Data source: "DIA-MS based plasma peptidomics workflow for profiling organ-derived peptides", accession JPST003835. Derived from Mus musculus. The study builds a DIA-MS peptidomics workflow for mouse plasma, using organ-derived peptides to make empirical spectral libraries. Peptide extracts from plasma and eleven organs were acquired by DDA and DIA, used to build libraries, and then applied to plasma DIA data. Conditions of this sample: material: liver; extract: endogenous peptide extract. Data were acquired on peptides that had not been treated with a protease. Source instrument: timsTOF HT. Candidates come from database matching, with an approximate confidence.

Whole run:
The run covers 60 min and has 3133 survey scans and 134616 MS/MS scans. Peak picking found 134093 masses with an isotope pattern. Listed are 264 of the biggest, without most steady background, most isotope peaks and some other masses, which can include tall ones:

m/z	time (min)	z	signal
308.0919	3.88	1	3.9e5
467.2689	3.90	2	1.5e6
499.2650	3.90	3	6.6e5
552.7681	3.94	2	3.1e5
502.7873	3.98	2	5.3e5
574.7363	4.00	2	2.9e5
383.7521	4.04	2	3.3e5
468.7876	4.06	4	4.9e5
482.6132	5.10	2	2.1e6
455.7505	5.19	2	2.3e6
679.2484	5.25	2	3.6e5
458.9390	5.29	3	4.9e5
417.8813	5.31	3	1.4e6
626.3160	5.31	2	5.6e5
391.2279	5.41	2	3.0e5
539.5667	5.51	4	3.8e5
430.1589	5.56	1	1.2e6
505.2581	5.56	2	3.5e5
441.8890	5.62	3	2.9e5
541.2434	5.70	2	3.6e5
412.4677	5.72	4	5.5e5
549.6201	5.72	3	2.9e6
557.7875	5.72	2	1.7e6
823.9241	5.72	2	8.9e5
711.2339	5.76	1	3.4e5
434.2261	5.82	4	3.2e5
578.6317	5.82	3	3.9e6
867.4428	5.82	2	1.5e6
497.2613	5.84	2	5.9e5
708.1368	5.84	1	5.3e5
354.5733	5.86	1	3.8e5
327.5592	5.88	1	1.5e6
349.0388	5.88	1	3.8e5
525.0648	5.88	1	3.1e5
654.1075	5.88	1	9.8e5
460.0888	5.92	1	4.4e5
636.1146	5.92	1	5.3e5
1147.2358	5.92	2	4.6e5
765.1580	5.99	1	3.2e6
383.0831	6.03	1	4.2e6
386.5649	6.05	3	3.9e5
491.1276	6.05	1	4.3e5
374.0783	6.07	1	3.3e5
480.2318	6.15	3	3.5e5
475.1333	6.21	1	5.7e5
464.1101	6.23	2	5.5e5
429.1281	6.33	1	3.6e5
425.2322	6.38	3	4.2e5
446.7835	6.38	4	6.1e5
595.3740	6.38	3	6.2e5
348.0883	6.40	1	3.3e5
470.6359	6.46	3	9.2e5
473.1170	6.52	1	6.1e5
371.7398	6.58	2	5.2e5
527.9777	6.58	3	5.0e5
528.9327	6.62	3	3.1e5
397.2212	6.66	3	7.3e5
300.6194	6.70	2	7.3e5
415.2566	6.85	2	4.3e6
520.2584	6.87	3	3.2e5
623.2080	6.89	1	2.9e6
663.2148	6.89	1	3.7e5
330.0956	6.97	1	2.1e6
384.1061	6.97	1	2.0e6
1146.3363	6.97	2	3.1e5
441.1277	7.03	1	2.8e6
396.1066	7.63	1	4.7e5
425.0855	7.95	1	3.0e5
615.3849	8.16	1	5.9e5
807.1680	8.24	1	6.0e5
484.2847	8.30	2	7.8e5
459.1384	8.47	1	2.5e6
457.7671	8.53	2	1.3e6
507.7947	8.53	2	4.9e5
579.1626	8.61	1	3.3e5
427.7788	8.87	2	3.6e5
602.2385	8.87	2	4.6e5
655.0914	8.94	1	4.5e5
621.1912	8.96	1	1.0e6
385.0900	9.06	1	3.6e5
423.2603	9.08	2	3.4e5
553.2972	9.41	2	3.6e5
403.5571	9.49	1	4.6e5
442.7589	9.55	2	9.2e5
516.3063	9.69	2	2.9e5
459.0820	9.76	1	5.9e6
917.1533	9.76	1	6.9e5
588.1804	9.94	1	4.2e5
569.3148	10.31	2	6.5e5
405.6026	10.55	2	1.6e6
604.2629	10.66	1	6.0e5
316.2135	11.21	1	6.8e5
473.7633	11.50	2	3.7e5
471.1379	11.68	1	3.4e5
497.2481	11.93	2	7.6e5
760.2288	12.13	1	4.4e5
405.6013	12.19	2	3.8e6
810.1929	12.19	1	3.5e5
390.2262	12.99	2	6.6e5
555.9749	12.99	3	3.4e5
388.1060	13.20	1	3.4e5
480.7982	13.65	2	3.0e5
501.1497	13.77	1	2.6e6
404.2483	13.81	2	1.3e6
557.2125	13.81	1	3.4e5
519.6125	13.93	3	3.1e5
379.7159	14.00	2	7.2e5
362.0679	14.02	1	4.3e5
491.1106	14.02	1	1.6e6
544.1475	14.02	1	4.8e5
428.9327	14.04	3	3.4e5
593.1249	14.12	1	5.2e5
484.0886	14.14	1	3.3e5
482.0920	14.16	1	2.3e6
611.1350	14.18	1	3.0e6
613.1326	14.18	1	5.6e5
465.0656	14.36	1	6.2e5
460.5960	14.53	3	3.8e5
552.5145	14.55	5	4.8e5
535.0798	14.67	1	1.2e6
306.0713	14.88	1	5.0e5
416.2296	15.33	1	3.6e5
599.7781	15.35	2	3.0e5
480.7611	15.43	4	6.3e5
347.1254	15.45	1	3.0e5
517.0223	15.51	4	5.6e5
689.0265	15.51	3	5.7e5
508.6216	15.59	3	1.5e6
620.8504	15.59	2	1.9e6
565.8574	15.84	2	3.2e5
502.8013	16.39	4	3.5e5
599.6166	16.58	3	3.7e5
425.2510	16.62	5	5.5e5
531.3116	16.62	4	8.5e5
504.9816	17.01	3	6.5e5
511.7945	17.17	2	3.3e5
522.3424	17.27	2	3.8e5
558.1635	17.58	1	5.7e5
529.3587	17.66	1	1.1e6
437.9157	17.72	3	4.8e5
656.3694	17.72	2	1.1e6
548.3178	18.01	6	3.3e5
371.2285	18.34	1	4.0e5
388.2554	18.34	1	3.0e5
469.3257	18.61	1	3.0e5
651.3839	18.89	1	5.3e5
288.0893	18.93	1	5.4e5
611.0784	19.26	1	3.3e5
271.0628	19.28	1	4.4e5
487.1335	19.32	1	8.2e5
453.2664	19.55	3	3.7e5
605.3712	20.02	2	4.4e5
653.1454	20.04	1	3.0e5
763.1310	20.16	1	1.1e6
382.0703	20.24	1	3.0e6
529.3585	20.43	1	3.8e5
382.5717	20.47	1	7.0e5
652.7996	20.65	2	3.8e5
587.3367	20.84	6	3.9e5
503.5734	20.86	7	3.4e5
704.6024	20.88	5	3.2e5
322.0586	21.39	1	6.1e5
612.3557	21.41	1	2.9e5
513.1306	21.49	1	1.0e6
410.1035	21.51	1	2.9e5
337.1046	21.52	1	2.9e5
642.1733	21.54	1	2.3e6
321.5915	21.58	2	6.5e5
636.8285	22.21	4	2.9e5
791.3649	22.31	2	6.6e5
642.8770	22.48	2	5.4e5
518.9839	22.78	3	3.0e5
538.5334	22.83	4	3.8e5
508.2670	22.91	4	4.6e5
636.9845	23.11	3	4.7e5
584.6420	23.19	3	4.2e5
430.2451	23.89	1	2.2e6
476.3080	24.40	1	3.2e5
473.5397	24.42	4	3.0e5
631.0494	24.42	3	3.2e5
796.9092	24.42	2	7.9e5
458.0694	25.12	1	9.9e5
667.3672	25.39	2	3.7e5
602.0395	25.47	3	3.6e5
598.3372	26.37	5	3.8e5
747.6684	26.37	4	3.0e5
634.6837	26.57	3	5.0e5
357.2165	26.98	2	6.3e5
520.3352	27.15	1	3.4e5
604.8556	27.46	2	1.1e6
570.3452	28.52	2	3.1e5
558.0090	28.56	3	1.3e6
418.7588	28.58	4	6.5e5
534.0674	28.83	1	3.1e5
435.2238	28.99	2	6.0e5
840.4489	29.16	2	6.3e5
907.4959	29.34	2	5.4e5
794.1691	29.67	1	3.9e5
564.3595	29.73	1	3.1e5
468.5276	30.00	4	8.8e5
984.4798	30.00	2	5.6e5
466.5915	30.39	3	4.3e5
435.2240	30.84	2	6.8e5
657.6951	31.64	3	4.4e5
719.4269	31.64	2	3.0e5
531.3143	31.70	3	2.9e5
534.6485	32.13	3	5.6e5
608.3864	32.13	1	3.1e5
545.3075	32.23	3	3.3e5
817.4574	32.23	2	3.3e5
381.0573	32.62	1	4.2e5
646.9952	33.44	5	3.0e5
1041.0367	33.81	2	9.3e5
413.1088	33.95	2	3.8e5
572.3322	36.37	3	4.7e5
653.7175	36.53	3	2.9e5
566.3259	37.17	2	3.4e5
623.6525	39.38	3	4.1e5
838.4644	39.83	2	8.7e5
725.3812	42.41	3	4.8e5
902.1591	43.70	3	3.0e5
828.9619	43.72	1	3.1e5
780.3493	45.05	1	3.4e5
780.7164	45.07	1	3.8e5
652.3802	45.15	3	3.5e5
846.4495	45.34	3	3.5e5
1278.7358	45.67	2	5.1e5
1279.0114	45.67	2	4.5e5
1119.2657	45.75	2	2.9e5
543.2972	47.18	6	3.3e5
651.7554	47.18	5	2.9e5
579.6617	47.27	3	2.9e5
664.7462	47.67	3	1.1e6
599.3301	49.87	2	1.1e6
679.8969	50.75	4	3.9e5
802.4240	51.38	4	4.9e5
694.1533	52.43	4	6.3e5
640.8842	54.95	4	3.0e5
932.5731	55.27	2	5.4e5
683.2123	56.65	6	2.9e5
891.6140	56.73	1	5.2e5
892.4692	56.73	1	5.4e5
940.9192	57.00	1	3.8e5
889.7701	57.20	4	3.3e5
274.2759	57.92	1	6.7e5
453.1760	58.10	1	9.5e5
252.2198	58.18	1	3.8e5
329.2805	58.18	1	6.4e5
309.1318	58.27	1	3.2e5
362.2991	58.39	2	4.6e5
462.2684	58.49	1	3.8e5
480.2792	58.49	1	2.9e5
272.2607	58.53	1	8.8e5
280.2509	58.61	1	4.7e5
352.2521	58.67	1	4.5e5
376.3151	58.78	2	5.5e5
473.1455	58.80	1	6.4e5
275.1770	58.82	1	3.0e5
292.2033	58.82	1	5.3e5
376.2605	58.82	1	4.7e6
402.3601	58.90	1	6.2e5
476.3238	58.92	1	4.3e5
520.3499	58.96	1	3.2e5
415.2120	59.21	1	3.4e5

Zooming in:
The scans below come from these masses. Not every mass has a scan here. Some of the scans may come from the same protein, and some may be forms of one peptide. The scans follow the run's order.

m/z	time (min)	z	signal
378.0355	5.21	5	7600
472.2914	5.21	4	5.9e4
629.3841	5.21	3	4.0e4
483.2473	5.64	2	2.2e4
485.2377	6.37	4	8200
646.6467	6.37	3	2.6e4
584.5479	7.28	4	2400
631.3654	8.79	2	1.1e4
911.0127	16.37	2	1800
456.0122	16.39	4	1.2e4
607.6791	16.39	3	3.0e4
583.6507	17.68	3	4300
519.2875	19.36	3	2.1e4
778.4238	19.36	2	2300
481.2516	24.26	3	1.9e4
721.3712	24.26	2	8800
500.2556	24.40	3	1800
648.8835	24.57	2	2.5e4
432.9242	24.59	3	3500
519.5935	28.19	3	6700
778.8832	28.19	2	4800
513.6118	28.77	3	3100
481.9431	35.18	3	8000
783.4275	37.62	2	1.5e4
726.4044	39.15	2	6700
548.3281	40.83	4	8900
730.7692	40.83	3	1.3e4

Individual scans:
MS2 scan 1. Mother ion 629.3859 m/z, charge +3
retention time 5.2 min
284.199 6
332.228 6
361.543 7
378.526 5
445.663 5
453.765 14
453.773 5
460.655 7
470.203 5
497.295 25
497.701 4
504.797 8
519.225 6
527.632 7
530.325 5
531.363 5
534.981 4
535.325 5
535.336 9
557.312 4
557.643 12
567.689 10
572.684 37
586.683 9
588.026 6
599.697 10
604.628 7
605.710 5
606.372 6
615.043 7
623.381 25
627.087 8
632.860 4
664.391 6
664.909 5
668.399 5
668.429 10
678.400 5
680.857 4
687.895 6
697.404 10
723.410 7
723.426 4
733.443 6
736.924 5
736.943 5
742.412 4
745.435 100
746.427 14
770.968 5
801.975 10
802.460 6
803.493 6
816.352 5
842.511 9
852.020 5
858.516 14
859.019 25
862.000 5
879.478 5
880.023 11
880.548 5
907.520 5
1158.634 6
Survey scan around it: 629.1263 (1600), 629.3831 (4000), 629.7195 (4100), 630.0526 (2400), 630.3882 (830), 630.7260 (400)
Sequence: AVLLPKKTETHHKAKGK
Certainty: 99%
Protein: Histone H2A type 1-K (H2ac15, Q8CGP7)
Annotation: 284.199 [b3], 332.228 [y3], 453.765 [y8(2+)], 531.363 [y5], 572.684 [y15(3+)], 623.381 [precursor-H2O(3+)], 632.860 [y11(2+)], 668.429 [y6], 678.400 [b12(2+)], 687.895 [y12-H2O(2+)], 733.443 [b13-H2O(2+)], 736.924 [y13-NH3(2+)], 745.435 [y13(2+)], 801.975 [y14(2+)], 858.516 [y15(2+)], 859.019 [y15(2+) M+1], 862.000 [b16-NH3(2+)]

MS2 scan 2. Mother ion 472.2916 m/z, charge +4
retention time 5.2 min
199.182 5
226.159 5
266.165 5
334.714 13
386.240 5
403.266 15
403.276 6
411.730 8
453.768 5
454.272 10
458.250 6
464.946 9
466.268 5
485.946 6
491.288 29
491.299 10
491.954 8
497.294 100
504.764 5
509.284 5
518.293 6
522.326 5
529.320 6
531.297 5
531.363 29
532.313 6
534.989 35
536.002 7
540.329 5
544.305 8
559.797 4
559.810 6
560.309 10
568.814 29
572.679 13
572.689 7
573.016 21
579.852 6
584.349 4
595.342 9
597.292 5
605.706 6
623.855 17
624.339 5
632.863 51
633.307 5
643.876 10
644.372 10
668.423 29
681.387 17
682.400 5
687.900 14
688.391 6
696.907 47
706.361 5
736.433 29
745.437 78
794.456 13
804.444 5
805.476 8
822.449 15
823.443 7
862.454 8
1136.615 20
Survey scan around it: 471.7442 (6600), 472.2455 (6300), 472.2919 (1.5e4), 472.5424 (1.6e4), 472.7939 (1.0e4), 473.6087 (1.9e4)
The same neutral mass as scan 1, in a different charge state and at about the same time. Shared peaks include that scan's y5, y6, y8(2+), y11(2+), y13(2+) and y15(3+).
Sequence: AVLLPKKTETHHKAKGK
Certainty: 99%
Protein: Histone H2A type 1-K (H2ac15, Q8CGP7)
Annotation: 334.714 [y6(2+)], 386.240 [y4-NH3], 403.266 [y4], 453.768 [y8(2+)], 464.946 [y12(3+)], 497.294 [y13(3+)], 509.284 [y9-H2O(2+)], 518.293 [y9(2+)], 531.363 [y5], 534.989 [y14(3+)], 559.810 [y10-H2O(2+)], 560.309 [y10-NH3(2+)], 568.814 [y10(2+)], 572.679 [y15(3+)], 573.016 [y15(3+) M+1], 605.706 [y16(3+)], 623.855 [y11-H2O(2+)], 624.339 [y11-NH3(2+)], 632.863 [y11(2+)], 668.423 [y6], 687.900 [y12-H2O(2+)], 688.391 [y12-NH3(2+)], 696.907 [y12(2+)], 736.433 [y13-H2O(2+)], 745.437 [y13(2+)], 805.476 [y7], 1136.615 [y10]

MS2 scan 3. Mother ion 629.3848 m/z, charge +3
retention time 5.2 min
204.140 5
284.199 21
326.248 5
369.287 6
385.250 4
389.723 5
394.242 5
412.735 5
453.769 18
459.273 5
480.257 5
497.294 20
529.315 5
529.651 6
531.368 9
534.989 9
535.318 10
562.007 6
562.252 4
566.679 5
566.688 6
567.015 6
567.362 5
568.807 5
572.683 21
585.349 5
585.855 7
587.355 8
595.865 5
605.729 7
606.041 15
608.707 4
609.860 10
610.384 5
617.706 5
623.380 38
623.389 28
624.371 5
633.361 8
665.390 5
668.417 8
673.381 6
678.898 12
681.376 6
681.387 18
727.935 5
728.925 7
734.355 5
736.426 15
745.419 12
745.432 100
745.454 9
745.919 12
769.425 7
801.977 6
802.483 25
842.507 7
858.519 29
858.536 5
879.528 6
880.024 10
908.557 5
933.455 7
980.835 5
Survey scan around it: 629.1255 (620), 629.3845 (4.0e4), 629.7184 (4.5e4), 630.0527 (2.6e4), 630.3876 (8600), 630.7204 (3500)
The same precursor as scan 1 and at about the same time. The peaks in common include scan 1's b3, y5, y6, y8(2+), y13(2+), y14(2+), y15(2+) and y15(3+).
Sequence: AVLLPKKTETHHKAKGK
Certainty: 90%
Protein: Histone H2A type 1-K (H2ac15, Q8CGP7)
Annotation: 284.199 [b3], 453.769 [y8(2+)], 531.368 [y5], 534.989 [y14(3+)], 568.807 [y10(2+)], 572.683 [y15(3+)], 609.860 [b11(2+)], 623.380 [precursor-H2O(3+)], 668.417 [y6], 736.426 [y13-H2O(2+)], 745.432 [y13(2+)], 801.977 [y14(2+)], 858.519 [y15(2+)]

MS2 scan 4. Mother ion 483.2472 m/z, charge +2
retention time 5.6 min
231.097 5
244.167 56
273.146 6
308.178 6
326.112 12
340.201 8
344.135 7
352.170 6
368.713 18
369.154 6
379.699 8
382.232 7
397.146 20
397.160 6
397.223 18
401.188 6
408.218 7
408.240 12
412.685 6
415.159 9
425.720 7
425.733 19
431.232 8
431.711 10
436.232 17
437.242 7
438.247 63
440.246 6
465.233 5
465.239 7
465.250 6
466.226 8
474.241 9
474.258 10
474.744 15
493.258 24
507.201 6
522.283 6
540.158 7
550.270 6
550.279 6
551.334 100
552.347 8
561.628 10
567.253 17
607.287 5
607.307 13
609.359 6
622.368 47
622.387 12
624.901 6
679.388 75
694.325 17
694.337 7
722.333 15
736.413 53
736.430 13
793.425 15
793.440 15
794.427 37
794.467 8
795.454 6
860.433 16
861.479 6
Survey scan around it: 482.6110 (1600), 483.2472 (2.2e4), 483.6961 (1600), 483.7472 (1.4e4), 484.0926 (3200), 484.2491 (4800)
Sequence: DGGGGALGHPK
Certainty: 99%
Protein: NADH dehydrogenase [ubiquinone] iron-sulfur protein 6, mitochondrial (Ndufs6, P52503)
Annotation: 244.167 [y2], 326.112 [b5-H2O], 340.201 [y7(2+)], 368.713 [y8(2+)], 397.146 [b6-H2O], 397.223 [y9(2+)], 401.188 [b10-H2O(2+)], 415.159 [b6], 425.733 [y10(2+)], 438.247 [y4], 474.241 [precursor-H2O(2+)], 551.334 [y5], 567.253 [b8-H2O], 622.368 [y6], 679.388 [y7], 694.325 [a9], 722.333 [b9], 736.413 [y8], 793.425 [y9]

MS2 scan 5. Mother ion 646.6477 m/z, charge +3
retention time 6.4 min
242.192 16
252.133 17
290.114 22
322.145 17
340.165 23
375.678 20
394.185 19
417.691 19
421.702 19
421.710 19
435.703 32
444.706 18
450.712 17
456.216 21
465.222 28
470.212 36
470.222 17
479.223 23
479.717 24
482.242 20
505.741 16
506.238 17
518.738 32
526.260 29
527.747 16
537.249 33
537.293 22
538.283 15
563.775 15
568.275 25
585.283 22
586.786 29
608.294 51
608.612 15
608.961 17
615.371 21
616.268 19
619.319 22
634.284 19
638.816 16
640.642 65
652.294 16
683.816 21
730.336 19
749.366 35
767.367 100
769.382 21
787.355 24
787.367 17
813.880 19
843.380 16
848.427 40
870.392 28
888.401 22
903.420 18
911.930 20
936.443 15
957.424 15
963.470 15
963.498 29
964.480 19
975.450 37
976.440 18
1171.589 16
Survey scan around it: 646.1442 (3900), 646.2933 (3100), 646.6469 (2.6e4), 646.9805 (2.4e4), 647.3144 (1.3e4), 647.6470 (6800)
Sequence: SPKGSEGSGTSPVPDKSHSP
Certainty: 90%
Protein: Small ribosomal subunit protein uS2m (Mrps2, Q924T2)
Annotation: 322.145 [y3-H2O], 340.165 [y3], 375.678 [y7-NH3(2+)], 394.185 [b9(2+)], 435.703 [b10-H2O(2+)], 444.706 [b10(2+)], 479.223 [b11-H2O(2+)], 479.717 [b11-NH3(2+)], 482.242 [y9(2+)], 527.747 [b12-H2O(2+)], 568.275 [b6-H2O], 585.283 [y18(3+)], 640.642 [precursor-H2O(3+)], 652.294 [y6-H2O], 683.816 [b15-NH3(2+)], 730.336 [b8], 749.366 [y7-H2O], 767.367 [y7], 787.355 [b9], 848.427 [y8-H2O], 870.392 [b10-H2O], 888.401 [b10], 903.420 [b19-NH3(2+)], 911.930 [b19(2+)], 957.424 [b11-H2O], 963.498 [y9], 975.450 [b11]

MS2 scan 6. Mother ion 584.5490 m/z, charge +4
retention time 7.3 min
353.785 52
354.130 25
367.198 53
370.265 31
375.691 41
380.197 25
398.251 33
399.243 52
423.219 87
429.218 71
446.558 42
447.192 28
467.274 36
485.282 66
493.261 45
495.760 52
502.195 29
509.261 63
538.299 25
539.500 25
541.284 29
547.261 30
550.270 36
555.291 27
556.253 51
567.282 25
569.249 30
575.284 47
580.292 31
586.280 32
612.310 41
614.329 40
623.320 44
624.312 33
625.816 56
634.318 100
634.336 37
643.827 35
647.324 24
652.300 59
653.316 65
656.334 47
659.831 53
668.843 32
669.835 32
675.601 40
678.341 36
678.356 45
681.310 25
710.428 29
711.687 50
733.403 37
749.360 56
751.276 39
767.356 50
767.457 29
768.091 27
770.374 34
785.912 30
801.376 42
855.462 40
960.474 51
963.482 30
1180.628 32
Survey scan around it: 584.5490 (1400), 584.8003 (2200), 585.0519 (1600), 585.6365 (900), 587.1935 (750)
Sequence: RLQSPKGSEGSGTSPVPDKSHSP
Certainty: 90%
Protein: Small ribosomal subunit protein uS2m (Mrps2, Q924T2)
Annotation: 398.251 [b3], 429.218 [b13(3+)], 467.274 [b4-H2O], 485.282 [b4], 555.291 [y5], 567.282 [y11-H2O(2+)], 580.292 [precursor-NH3(4+)], 634.318 [b13-H2O(2+)], 652.300 [y6-H2O], 678.341 [b14-NH3(2+)], 710.428 [b6], 711.687 [b21(3+)], 749.360 [y7-H2O], 767.356 [y7], 767.457 [b7], 960.474 [y20-H2O(2+)], 963.482 [y9]

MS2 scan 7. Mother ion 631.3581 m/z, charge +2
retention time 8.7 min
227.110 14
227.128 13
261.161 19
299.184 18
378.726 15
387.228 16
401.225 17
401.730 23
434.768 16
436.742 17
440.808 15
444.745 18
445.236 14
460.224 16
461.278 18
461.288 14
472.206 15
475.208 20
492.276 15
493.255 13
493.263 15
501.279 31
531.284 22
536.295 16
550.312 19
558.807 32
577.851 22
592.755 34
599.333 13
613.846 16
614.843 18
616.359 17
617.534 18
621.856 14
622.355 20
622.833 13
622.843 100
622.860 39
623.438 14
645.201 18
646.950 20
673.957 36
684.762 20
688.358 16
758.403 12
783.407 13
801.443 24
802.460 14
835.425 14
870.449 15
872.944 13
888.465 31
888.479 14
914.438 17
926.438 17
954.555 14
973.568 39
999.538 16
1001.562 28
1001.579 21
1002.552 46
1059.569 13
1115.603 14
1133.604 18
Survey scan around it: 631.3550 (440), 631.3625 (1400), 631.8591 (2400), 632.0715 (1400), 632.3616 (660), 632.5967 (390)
Sequence: GKRMQSLSLNK
Certainty: 98%
Protein: 28 kDa heat- and acid-stable phosphoprotein (Pdap1, Q3UHX2)
Annotation: 261.161 [y2], 401.225 [b7(2+)], 444.745 [b8(2+)], 460.224 [internal MQSL], 461.278 [y4], 492.276 [b9-H2O(2+)], 501.279 [b9(2+)], 622.355 [precursor-H2O(2+)], 622.843 [precursor-NH3(2+)], 688.358 [b6], 801.443 [b7], 870.449 [b8-H2O], 888.465 [b8], 973.568 [a9], 1001.562 [b9], 1059.569 [y9-NH3], 1115.603 [b10]

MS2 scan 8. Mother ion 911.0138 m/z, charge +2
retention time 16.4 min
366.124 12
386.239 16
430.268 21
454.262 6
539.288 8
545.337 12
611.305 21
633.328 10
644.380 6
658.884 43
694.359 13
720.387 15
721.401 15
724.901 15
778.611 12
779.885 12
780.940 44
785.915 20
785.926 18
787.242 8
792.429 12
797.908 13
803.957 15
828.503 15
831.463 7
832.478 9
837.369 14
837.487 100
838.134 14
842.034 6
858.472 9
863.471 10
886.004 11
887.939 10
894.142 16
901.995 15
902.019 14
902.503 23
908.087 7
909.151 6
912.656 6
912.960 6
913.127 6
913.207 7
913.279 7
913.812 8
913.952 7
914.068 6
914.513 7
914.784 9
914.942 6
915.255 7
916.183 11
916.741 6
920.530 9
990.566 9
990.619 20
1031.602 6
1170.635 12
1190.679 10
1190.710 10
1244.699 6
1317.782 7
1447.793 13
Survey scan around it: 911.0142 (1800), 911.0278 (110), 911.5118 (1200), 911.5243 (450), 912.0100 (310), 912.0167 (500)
Sequence: TLSKSDAKKAASKMLLE
Certainty: 98%
Protein: Chitinase domain-containing protein 1 (Chid1, Q922Q9)
Annotation: 430.268 [b4], 658.884 [b13(2+)], 720.387 [y6], 780.940 [b15(2+)], 803.957 [y15(2+)], 831.463 [b8], 837.487 [b16(2+)], 901.995 [precursor-H2O(2+)], 902.503 [precursor-NH3(2+)], 990.566 [y9], 1170.635 [b12-H2O], 1447.793 [b14]

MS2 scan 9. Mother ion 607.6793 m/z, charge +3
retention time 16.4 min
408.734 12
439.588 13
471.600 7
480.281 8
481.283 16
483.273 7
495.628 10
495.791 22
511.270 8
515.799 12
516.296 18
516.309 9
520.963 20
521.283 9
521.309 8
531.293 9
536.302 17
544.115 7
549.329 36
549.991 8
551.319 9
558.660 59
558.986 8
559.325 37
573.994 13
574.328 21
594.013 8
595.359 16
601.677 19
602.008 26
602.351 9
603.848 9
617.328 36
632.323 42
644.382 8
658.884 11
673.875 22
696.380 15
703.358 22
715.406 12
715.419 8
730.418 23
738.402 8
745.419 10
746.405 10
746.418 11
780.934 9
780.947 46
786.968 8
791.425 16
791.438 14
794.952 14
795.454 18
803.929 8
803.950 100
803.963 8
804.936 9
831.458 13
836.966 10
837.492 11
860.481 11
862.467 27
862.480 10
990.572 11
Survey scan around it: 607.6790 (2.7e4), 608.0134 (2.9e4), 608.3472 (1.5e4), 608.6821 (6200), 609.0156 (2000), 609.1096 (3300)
Same neutral mass as scan 8, in a different charge state and at about the same time. The peaks in common include that scan's b8, b13(2+), b15(2+), b16(2+), y9 and y15(2+).
Sequence: TLSKSDAKKAASKMLLE
Certainty: 99%
Protein: Chitinase domain-containing protein 1 (Chid1, Q922Q9)
Annotation: 480.281 [b9(2+)], 495.791 [y9(2+)], 515.799 [b10(2+)], 536.302 [y15(3+)], 551.319 [b11(2+)], 573.994 [y16(3+)], 574.328 [y16(3+) M+1], 595.359 [y11(2+)], 601.677 [precursor-H2O(3+)], 602.008 [precursor-NH3(3+)], 632.323 [b6], 658.884 [b13(2+)], 696.380 [y13(2+)], 703.358 [b7], 715.406 [b14-H2O(2+)], 780.947 [b15(2+)], 791.438 [y7], 794.952 [y15-H2O(2+)], 795.454 [y15-H2O(2+) M+1], 803.950 [y15(2+)], 831.458 [b8], 837.492 [b16(2+)], 860.481 [y16(2+)], 862.467 [y8], 990.572 [y9]

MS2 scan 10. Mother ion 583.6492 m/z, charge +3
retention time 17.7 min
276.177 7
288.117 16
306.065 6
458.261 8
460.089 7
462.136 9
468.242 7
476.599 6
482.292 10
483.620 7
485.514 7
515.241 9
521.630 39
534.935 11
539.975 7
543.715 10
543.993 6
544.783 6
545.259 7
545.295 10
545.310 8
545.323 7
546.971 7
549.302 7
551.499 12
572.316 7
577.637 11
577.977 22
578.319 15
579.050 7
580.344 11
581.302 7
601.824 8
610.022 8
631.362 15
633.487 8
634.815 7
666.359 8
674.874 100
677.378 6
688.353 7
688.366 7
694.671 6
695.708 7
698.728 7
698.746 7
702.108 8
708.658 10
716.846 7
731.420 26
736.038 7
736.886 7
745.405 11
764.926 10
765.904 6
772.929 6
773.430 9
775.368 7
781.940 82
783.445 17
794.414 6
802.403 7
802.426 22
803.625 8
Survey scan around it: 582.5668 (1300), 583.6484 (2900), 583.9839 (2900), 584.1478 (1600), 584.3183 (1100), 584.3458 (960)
Sequence: DATLSGKRMQSLSLNK
Certainty: 90%
Protein: 28 kDa heat- and acid-stable phosphoprotein (Pdap1, Q3UHX2)
Annotation: 288.117 [b3], 521.630 [y14(3+)], 544.783 [b10(2+)], 545.259 [b6], 545.310 [y15(3+)], 577.637 [precursor-H2O(3+)], 577.977 [precursor-NH3(3+)], 631.362 [y11(2+)], 666.359 [y12-NH3(2+)], 674.874 [y12(2+)], 688.353 [b13(2+)], 731.420 [y13(2+)], 772.929 [y14-H2O(2+)], 773.430 [y14-NH3(2+)], 781.940 [y14(2+)]

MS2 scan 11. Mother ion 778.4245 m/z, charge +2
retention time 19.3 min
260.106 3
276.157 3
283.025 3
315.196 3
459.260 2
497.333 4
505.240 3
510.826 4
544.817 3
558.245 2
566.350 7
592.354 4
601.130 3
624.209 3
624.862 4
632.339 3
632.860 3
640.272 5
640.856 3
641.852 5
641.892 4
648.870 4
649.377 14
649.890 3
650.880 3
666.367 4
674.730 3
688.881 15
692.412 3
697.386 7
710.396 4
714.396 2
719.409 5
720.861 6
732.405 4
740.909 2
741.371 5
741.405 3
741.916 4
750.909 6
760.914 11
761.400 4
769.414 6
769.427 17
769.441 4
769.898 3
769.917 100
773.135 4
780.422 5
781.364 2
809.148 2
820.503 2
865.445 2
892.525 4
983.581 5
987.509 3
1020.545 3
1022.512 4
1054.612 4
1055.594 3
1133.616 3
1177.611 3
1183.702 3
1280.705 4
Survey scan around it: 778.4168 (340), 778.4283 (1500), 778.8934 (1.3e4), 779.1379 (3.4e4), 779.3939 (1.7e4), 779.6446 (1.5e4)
Sequence: QMNKAYKRLFLSG
Certainty: 99%
Protein: Mitochondrial 2-oxoglutarate/malate carrier protein (Slc25a11, Q9CR62)
Annotation: 260.106 [b2], 276.157 [y3], 632.339 [b10-NH3(2+)], 640.856 [b10(2+)], 648.870 [y11(2+)], 688.881 [b11-NH3(2+)], 692.412 [y6], 697.386 [b11(2+)], 714.396 [y12(2+)], 732.405 [b12-NH3(2+)], 740.909 [b12(2+)], 741.405 [b12(2+) M+1], 769.414 [precursor-H2O(2+)], 769.917 [precursor-NH3(2+)], 820.503 [y7], 983.581 [y8], 1020.545 [b8], 1054.612 [y9], 1133.616 [b9], 1280.705 [b10]

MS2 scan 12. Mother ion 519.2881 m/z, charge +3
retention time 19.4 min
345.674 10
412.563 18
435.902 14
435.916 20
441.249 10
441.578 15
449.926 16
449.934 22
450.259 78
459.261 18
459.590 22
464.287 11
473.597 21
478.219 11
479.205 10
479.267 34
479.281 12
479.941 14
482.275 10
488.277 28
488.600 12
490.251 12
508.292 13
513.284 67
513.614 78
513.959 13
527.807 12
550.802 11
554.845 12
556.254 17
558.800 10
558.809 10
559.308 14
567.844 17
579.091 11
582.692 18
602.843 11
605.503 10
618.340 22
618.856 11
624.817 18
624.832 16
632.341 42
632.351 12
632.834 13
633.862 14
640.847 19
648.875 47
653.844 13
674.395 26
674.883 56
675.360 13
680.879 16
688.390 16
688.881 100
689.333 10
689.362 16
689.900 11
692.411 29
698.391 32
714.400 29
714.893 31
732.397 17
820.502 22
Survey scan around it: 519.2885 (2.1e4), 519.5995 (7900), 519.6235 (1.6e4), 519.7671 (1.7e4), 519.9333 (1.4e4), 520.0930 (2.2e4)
The same neutral mass as scan 11, at another charge and at about the same time. Recurring here: that scan's b10(2+), y6, y7, y11(2+) and y12(2+).
Sequence: QMNKAYKRLFLSG
Certainty: 99%
Protein: Mitochondrial 2-oxoglutarate/malate carrier protein (Slc25a11, Q9CR62)
Annotation: 513.284 [precursor-H2O(3+)], 513.614 [precursor-NH3(3+)], 527.807 [y9(2+)], 556.254 [b5-NH3], 558.800 [b9-NH3(2+)], 632.341 [b10-NH3(2+)], 640.847 [b10(2+)], 648.875 [y11(2+)], 674.395 [y6-H2O], 688.390 [b11-H2O(2+)], 688.881 [b11-NH3(2+)], 692.411 [y6], 714.400 [y12(2+)], 732.397 [b12-NH3(2+)], 820.502 [y7]

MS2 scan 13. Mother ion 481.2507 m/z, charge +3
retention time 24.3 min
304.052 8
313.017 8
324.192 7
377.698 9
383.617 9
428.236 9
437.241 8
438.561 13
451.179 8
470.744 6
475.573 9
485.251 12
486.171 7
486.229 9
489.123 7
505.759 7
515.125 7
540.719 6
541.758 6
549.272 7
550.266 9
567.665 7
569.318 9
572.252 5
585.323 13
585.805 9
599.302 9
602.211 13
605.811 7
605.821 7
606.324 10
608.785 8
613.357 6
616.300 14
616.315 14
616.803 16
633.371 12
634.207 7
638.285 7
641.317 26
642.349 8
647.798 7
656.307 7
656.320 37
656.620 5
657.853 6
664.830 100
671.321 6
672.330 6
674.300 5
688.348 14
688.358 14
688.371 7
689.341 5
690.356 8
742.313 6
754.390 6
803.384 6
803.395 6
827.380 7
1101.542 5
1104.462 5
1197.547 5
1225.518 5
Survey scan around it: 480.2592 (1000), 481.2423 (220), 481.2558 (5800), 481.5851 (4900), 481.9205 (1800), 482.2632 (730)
Sequence: LPKNWDWRNVN
Certainty: 99%
Protein: Cathepsin Z (Ctsz, Q9WUU7)
Annotation: 377.698 [b6(2+)], 470.744 [b7(2+)], 475.573 [precursor-NH3(3+)], 485.251 [y4-NH3], 486.229 [y7-H2O(2+)], 605.811 [b9(2+)], 616.300 [y9(2+)], 616.803 [y9(2+) M+1], 656.320 [y10-NH3(2+)], 664.830 [y10(2+)], 671.321 [y5-NH3], 688.348 [y5], 754.390 [b6], 803.384 [y6], 827.380 [internal PKNWDW]

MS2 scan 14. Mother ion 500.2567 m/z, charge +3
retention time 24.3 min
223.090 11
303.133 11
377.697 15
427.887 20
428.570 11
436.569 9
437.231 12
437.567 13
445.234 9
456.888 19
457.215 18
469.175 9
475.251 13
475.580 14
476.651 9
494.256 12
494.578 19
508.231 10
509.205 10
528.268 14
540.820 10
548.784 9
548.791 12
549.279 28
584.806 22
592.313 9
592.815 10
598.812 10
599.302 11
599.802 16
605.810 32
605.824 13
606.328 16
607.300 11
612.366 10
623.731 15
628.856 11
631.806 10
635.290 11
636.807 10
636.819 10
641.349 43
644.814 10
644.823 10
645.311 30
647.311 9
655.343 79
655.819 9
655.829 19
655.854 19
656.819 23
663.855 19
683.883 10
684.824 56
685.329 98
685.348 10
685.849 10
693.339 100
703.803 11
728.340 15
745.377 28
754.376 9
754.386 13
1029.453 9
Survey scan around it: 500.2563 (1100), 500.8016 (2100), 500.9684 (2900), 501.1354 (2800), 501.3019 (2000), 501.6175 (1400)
Relative to scan 13, this peptide measures about 57.02 Da heavier. Recurring here: scan 13's b6, b6(2+) and b9(2+). Moved by the same mass, divided by the ion's charge: that scan's y5 to 745.377 (y6 here), y9(2+) to 644.814 (y10(2+) here), y10(2+) to 693.339 (y11(2+) here).
Sequence: LPKNWDWRNVNG
Certainty: 99%
Protein: Cathepsin Z (Ctsz, Q9WUU7)
Annotation: 377.697 [b6(2+)], 494.256 [precursor-H2O(3+)], 494.578 [precursor-NH3(3+)], 548.791 [b8(2+)], 605.810 [b9(2+)], 644.814 [y10(2+)], 655.343 [b10(2+)], 684.824 [y11-NH3(2+)], 693.339 [y11(2+)], 728.340 [y6-NH3], 745.377 [y6], 754.386 [b6], 1029.453 [y8-NH3]

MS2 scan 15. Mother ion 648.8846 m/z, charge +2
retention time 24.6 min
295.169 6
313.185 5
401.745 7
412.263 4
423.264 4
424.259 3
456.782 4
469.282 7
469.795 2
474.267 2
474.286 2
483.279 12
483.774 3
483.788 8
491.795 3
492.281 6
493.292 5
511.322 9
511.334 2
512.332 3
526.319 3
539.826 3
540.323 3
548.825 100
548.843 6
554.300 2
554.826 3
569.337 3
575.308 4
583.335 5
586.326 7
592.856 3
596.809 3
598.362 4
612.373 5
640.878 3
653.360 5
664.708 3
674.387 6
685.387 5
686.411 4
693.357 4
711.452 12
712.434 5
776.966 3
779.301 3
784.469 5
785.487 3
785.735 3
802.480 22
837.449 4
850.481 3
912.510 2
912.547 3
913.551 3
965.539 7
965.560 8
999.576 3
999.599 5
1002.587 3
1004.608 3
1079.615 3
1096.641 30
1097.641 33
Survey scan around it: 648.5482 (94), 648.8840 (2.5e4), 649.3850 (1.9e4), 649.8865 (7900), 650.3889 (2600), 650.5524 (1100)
Sequence: TVPSKVVYKYI
Certainty: 99%
Protein: Small ribosomal subunit protein uS3m (Mrps24, Q9CQV5)
Annotation: 295.169 [y2], 313.185 [internal PSK], 423.264 [y3], 456.782 [y7(2+)], 493.292 [b9-NH3(2+)], 511.322 [internal PSKVV], 539.826 [y9-H2O(2+)], 540.323 [y9-H2O(2+) M+1], 548.825 [y9(2+)], 554.300 [internal VYKY], 583.335 [b10(2+)], 586.326 [y4], 598.362 [y10(2+)], 612.373 [b6], 674.387 [internal PSKVVY], 685.387 [y5], 711.452 [b7], 784.469 [y6], 912.547 [y7], 913.551 [y7 M+1], 999.599 [y8], 1002.587 [b9], 1079.615 [y9-NH3], 1096.641 [y9], 1097.641 [y9 M+1]

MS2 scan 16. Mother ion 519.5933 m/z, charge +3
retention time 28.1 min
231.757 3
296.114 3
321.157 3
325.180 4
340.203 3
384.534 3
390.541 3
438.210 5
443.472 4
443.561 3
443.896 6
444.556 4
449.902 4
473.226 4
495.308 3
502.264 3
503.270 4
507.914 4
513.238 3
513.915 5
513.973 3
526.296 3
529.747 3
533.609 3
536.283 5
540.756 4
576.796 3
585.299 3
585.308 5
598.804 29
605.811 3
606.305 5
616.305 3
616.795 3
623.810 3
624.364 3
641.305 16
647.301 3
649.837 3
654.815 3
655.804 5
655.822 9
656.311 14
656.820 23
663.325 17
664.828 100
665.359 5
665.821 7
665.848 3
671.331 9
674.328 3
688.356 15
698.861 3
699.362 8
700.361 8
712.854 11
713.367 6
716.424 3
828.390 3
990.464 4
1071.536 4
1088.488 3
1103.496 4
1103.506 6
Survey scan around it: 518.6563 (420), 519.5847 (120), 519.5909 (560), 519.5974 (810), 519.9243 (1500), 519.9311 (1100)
Compared with scan 13, the neutral mass is about 115.03 Da heavier. Shared peaks include that scan's y5, y9(2+) and y10(2+). Moved by the same mass, divided by the ion's charge: that scan's b9(2+) to 663.325 (b10(2+) here).
Sequence: DLPKNWDWRNVN
Certainty: 99%
Protein: Cathepsin Z (Ctsz, Q9WUU7)
Annotation: 513.915 [precursor-NH3(3+)], 606.305 [b9(2+)], 616.305 [y9(2+)], 641.305 [internal PKNWD], 654.815 [b10-NH3(2+)], 655.822 [y10-H2O(2+)], 656.311 [y10-NH3(2+)], 663.325 [b10(2+)], 664.828 [y10(2+)], 671.331 [y5-NH3], 688.356 [y5], 712.854 [b11(2+)], 1103.506 [y8]

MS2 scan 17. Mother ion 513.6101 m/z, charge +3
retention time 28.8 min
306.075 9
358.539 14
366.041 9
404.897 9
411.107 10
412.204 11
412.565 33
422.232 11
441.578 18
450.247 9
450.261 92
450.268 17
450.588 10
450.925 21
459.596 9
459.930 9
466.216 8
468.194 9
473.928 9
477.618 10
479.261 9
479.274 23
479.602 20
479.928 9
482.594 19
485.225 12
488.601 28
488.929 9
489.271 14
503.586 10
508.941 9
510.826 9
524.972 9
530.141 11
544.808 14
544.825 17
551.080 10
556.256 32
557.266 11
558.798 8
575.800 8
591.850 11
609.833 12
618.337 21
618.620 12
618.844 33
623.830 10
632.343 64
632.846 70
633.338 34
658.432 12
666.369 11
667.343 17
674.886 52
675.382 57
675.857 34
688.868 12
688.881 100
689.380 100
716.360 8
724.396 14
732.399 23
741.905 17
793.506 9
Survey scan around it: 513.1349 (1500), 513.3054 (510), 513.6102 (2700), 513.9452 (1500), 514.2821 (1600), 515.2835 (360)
Compared with scan 11, the neutral mass is about 17.03 Da lighter. Moved by the same mass, divided by the ion's charge: that scan's b10(2+) to 632.343, b11(2+) to 688.881, b12(2+) to 732.399.
Sequence: (pyro)-QMNKAYKRLFLSG
Certainty: 99%
Protein: Mitochondrial 2-oxoglutarate/malate carrier protein (Slc25a11, Q9CR62)
Annotation: 468.194 [b4-NH3], 485.225 [b4], 556.256 [b5], 558.798 [b9(2+)], 591.850 [y10(2+)], 623.830 [b10-NH3(2+)], 632.343 [b10(2+)], 632.846 [b10(2+) M+1], 675.382 [y6-NH3], 688.881 [b11(2+)], 689.380 [b11(2+) M+1], 732.399 [b12(2+)]

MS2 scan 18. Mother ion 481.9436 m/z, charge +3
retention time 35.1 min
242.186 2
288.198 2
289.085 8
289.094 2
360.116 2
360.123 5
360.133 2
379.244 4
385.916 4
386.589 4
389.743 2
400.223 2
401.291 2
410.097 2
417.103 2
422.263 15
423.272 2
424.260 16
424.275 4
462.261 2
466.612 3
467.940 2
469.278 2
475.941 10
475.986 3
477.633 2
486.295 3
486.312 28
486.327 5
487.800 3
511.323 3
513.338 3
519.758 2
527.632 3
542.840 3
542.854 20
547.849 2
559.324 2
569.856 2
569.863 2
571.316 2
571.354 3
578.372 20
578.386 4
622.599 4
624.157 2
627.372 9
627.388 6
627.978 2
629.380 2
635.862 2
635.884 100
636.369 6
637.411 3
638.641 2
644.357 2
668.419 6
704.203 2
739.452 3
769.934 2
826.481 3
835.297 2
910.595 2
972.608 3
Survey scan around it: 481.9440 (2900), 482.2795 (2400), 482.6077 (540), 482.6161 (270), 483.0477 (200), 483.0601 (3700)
Sequence: (ac)-MDALKSAGRALIR
Certainty: 99%
Protein: Low density lipoprotein receptor adapter protein 1 (Ldlrap1, Q8C142)
Annotation: 242.186 [internal LK], 289.085 [b2], 360.123 [b3], 385.916 [y11(3+)], 401.291 [y3], 422.263 [y8(2+)], 424.260 [y12(3+)], 475.941 [precursor-H2O(3+)], 486.312 [y9(2+)], 542.854 [y10(2+)], 569.856 [y11-NH3(2+)], 578.372 [y11(2+)], 627.372 [y12-NH3(2+)], 635.884 [y12(2+)], 668.419 [y6-NH3], 739.452 [y7-NH3]

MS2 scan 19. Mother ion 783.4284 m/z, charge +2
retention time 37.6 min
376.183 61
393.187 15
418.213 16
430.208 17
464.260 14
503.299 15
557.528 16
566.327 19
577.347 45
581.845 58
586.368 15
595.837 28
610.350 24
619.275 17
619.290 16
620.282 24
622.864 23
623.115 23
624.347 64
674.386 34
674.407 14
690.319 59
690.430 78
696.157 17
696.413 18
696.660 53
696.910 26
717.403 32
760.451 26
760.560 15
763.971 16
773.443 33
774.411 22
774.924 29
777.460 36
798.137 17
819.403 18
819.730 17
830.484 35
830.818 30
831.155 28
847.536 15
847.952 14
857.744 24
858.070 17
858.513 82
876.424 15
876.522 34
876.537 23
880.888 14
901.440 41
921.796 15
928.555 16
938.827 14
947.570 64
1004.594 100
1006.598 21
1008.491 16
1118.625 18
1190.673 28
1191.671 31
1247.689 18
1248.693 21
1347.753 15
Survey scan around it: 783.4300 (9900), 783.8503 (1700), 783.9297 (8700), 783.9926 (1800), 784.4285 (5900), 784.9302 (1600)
Sequence: VINHIISVAGWGVSN
Certainty: 99%
Protein: Cathepsin Z (Ctsz, Q9WUU7)
Annotation: 376.183 [y4], 430.208 [internal WGVS], 464.260 [b4], 577.347 [b5], 595.837 [b11(2+)], 619.290 [y6], 624.347 [b12(2+)], 690.319 [y7], 690.430 [b6], 717.403 [b14(2+)], 774.411 [precursor-H2O(2+)], 774.924 [precursor-NH3(2+)], 777.460 [b7], 858.513 [b8-H2O], 876.424 [y9], 876.537 [b8], 947.570 [b9], 1004.594 [b10], 1190.673 [b11], 1191.671 [b11 M+1], 1247.689 [b12], 1248.693 [b12 M+1]

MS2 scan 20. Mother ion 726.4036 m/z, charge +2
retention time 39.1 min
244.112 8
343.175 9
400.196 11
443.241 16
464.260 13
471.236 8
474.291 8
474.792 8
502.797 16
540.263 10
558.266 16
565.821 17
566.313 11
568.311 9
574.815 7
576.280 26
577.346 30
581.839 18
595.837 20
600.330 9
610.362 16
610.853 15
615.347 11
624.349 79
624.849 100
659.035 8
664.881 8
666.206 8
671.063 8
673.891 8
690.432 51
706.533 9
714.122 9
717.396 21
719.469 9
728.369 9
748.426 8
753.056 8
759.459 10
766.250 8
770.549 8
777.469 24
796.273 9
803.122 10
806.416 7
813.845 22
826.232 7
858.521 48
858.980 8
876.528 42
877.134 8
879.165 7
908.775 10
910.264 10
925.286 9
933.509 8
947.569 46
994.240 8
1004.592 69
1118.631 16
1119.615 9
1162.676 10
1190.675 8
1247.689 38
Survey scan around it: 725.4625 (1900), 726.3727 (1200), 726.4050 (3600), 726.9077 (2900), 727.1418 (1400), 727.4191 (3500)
Compared with scan 19, this peptide measures about 114.05 Da lighter. Recurring here: scan 19's b7, b8, b9, b10, b11, b11(2+), b12 and b12(2+). Moved by the same mass: scan 19's y7 to 576.280 (y6 here).
Sequence: VINHIISVAGWGVS
Certainty: 99%
Protein: Cathepsin Z (Ctsz, Q9WUU7)
Annotation: 343.175 [internal WGV], 400.196 [internal GWGV], 464.260 [b4], 474.291 [b9(2+)], 474.792 [b9(2+) M+1], 502.797 [b10(2+)], 558.266 [y6-H2O], 576.280 [y6], 577.346 [b5], 595.837 [b11(2+)], 615.347 [b12-H2O(2+)], 624.349 [b12(2+)], 624.849 [b12(2+) M+1], 664.881 [b13-H2O(2+)], 673.891 [b13(2+)], 690.432 [b6], 717.396 [precursor-H2O(2+)], 759.459 [b7-H2O], 777.469 [b7], 858.521 [b8-H2O], 876.528 [b8], 947.569 [b9], 1004.592 [b10], 1162.676 [a11], 1190.675 [b11], 1247.689 [b12]

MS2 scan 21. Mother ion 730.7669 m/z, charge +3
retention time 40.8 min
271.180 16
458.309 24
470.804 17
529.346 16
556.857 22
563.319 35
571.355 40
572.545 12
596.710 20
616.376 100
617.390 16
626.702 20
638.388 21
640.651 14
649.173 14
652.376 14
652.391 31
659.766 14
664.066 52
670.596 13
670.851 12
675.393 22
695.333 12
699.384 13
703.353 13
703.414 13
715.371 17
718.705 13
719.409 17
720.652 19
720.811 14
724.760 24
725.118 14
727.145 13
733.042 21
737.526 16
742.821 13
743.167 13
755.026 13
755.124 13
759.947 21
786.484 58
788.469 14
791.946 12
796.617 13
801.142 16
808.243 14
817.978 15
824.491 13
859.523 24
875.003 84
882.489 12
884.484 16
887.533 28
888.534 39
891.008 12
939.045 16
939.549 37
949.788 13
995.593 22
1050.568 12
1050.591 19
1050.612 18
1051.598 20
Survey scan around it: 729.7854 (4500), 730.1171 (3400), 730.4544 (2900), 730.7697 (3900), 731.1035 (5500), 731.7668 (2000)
Sequence: SILKTEGLKGIYTGLSAGLLR
Certainty: 99%
Protein: Mitochondrial 2-oxoglutarate/malate carrier protein (Slc25a11, Q9CR62)
Annotation: 271.180 [y2-NH3], 458.309 [y4], 529.346 [y5], 616.376 [y6], 652.391 [b12(2+)], 664.066 [y19(3+)], 724.760 [precursor-H2O(3+)], 759.947 [y15(2+)], 786.484 [y8], 824.491 [y16(2+)], 875.003 [y17(2+)], 887.533 [y9], 939.045 [y18(2+)], 995.593 [y19(2+)], 1050.591 [y10], 1051.598 [y10 M+1]

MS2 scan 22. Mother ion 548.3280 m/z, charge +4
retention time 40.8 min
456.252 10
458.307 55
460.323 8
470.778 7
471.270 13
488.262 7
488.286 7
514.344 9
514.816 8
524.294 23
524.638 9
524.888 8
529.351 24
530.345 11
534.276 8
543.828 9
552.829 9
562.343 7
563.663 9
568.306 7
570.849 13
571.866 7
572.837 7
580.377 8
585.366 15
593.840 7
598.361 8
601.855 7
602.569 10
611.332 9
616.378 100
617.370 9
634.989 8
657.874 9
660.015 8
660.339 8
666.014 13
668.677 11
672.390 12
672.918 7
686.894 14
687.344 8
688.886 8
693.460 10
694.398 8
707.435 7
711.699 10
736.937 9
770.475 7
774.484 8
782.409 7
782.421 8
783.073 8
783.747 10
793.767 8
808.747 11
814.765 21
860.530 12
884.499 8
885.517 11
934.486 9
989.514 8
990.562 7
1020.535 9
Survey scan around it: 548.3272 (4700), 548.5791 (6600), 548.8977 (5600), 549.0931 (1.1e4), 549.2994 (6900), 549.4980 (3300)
The same neutral mass as scan 21, in a different charge state and at about the same time. The peaks in common include scan 21's y4, y5 and y6.
Sequence: SILKTEGLKGIYTGLSAGLLR
Certainty: 90%
Protein: Mitochondrial 2-oxoglutarate/malate carrier protein (Slc25a11, Q9CR62)
Annotation: 458.307 [y4], 529.351 [y5], 543.828 [precursor-H2O(4+)], 562.343 [b11-NH3(2+)], 570.849 [b11(2+)], 598.361 [y6-H2O], 601.855 [y12-H2O(2+)], 616.378 [y6], 672.390 [b6], 694.398 [b13-NH3(2+)]

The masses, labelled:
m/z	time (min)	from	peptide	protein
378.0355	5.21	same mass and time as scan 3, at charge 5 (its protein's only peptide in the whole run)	AVLLPKKTETHHKAKGK	H2ac15 (rests on one peptide)
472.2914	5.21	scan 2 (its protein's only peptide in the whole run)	AVLLPKKTETHHKAKGK	H2ac15 (rests on one peptide)
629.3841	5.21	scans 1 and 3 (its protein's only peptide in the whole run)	AVLLPKKTETHHKAKGK	H2ac15 (rests on one peptide)
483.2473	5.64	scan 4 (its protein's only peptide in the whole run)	DGGGGALGHPK	Ndufs6 (rests on one peptide)
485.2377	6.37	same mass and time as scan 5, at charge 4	SPKGSEGSGTSPVPDKSHSP	Mrps2
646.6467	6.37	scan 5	SPKGSEGSGTSPVPDKSHSP	Mrps2
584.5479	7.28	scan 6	RLQSPKGSEGSGTSPVPDKSHSP	Mrps2
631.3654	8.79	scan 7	GKRMQSLSLNK	Pdap1
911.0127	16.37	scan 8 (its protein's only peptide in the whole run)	TLSKSDAKKAASKMLLE	Chid1 (rests on one peptide)
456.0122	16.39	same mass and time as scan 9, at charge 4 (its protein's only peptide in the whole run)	TLSKSDAKKAASKMLLE	Chid1 (rests on one peptide)
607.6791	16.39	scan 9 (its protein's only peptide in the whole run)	TLSKSDAKKAASKMLLE	Chid1 (rests on one peptide)
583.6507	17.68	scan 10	DATLSGKRMQSLSLNK	Pdap1
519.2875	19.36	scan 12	QMNKAYKRLFLSG	Slc25a11
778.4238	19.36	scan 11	QMNKAYKRLFLSG	Slc25a11
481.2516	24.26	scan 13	LPKNWDWRNVN	Ctsz
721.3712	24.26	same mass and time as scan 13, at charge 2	LPKNWDWRNVN	Ctsz
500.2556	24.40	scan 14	LPKNWDWRNVNG	Ctsz
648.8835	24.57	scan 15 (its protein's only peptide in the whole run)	TVPSKVVYKYI	Mrps24 (rests on one peptide)
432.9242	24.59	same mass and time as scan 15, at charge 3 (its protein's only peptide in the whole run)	TVPSKVVYKYI	Mrps24 (rests on one peptide)
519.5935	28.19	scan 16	DLPKNWDWRNVN	Ctsz
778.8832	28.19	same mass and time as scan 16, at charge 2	DLPKNWDWRNVN	Ctsz
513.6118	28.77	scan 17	(pyro)-QMNKAYKRLFLSG	Slc25a11
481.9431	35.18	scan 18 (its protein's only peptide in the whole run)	(ac)-MDALKSAGRALIR	Ldlrap1 (rests on one peptide)
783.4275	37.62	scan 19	VINHIISVAGWGVSN	Ctsz
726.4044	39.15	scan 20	VINHIISVAGWGVS	Ctsz
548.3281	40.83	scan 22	SILKTEGLKGIYTGLSAGLLR	Slc25a11
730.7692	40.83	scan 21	SILKTEGLKGIYTGLSAGLLR	Slc25a11

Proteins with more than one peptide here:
- Scans 5 and 6: 2 peptides of Small ribosomal subunit protein uS2m (Mrps2, Q924T2). These scans cover residues 269-291 of its 291 residues.
- Scans 7 and 10: 2 peptides of 28 kDa heat- and acid-stable phosphoprotein (Pdap1, Q3UHX2). These scans cover residues 166-181 of its 181 residues.
- Scans 11, 12, 17, 21 and 22: 2 peptides of Mitochondrial 2-oxoglutarate/malate carrier protein (Slc25a11, Q9CR62). These scans cover residues 70-90 and 302-314 of its 314 residues.
- Scans 13, 14, 16, 19 and 20: 5 peptides of Cathepsin Z (Ctsz, Q9WUU7). These scans cover residues 63-75 and 240-254 of its 306 residues.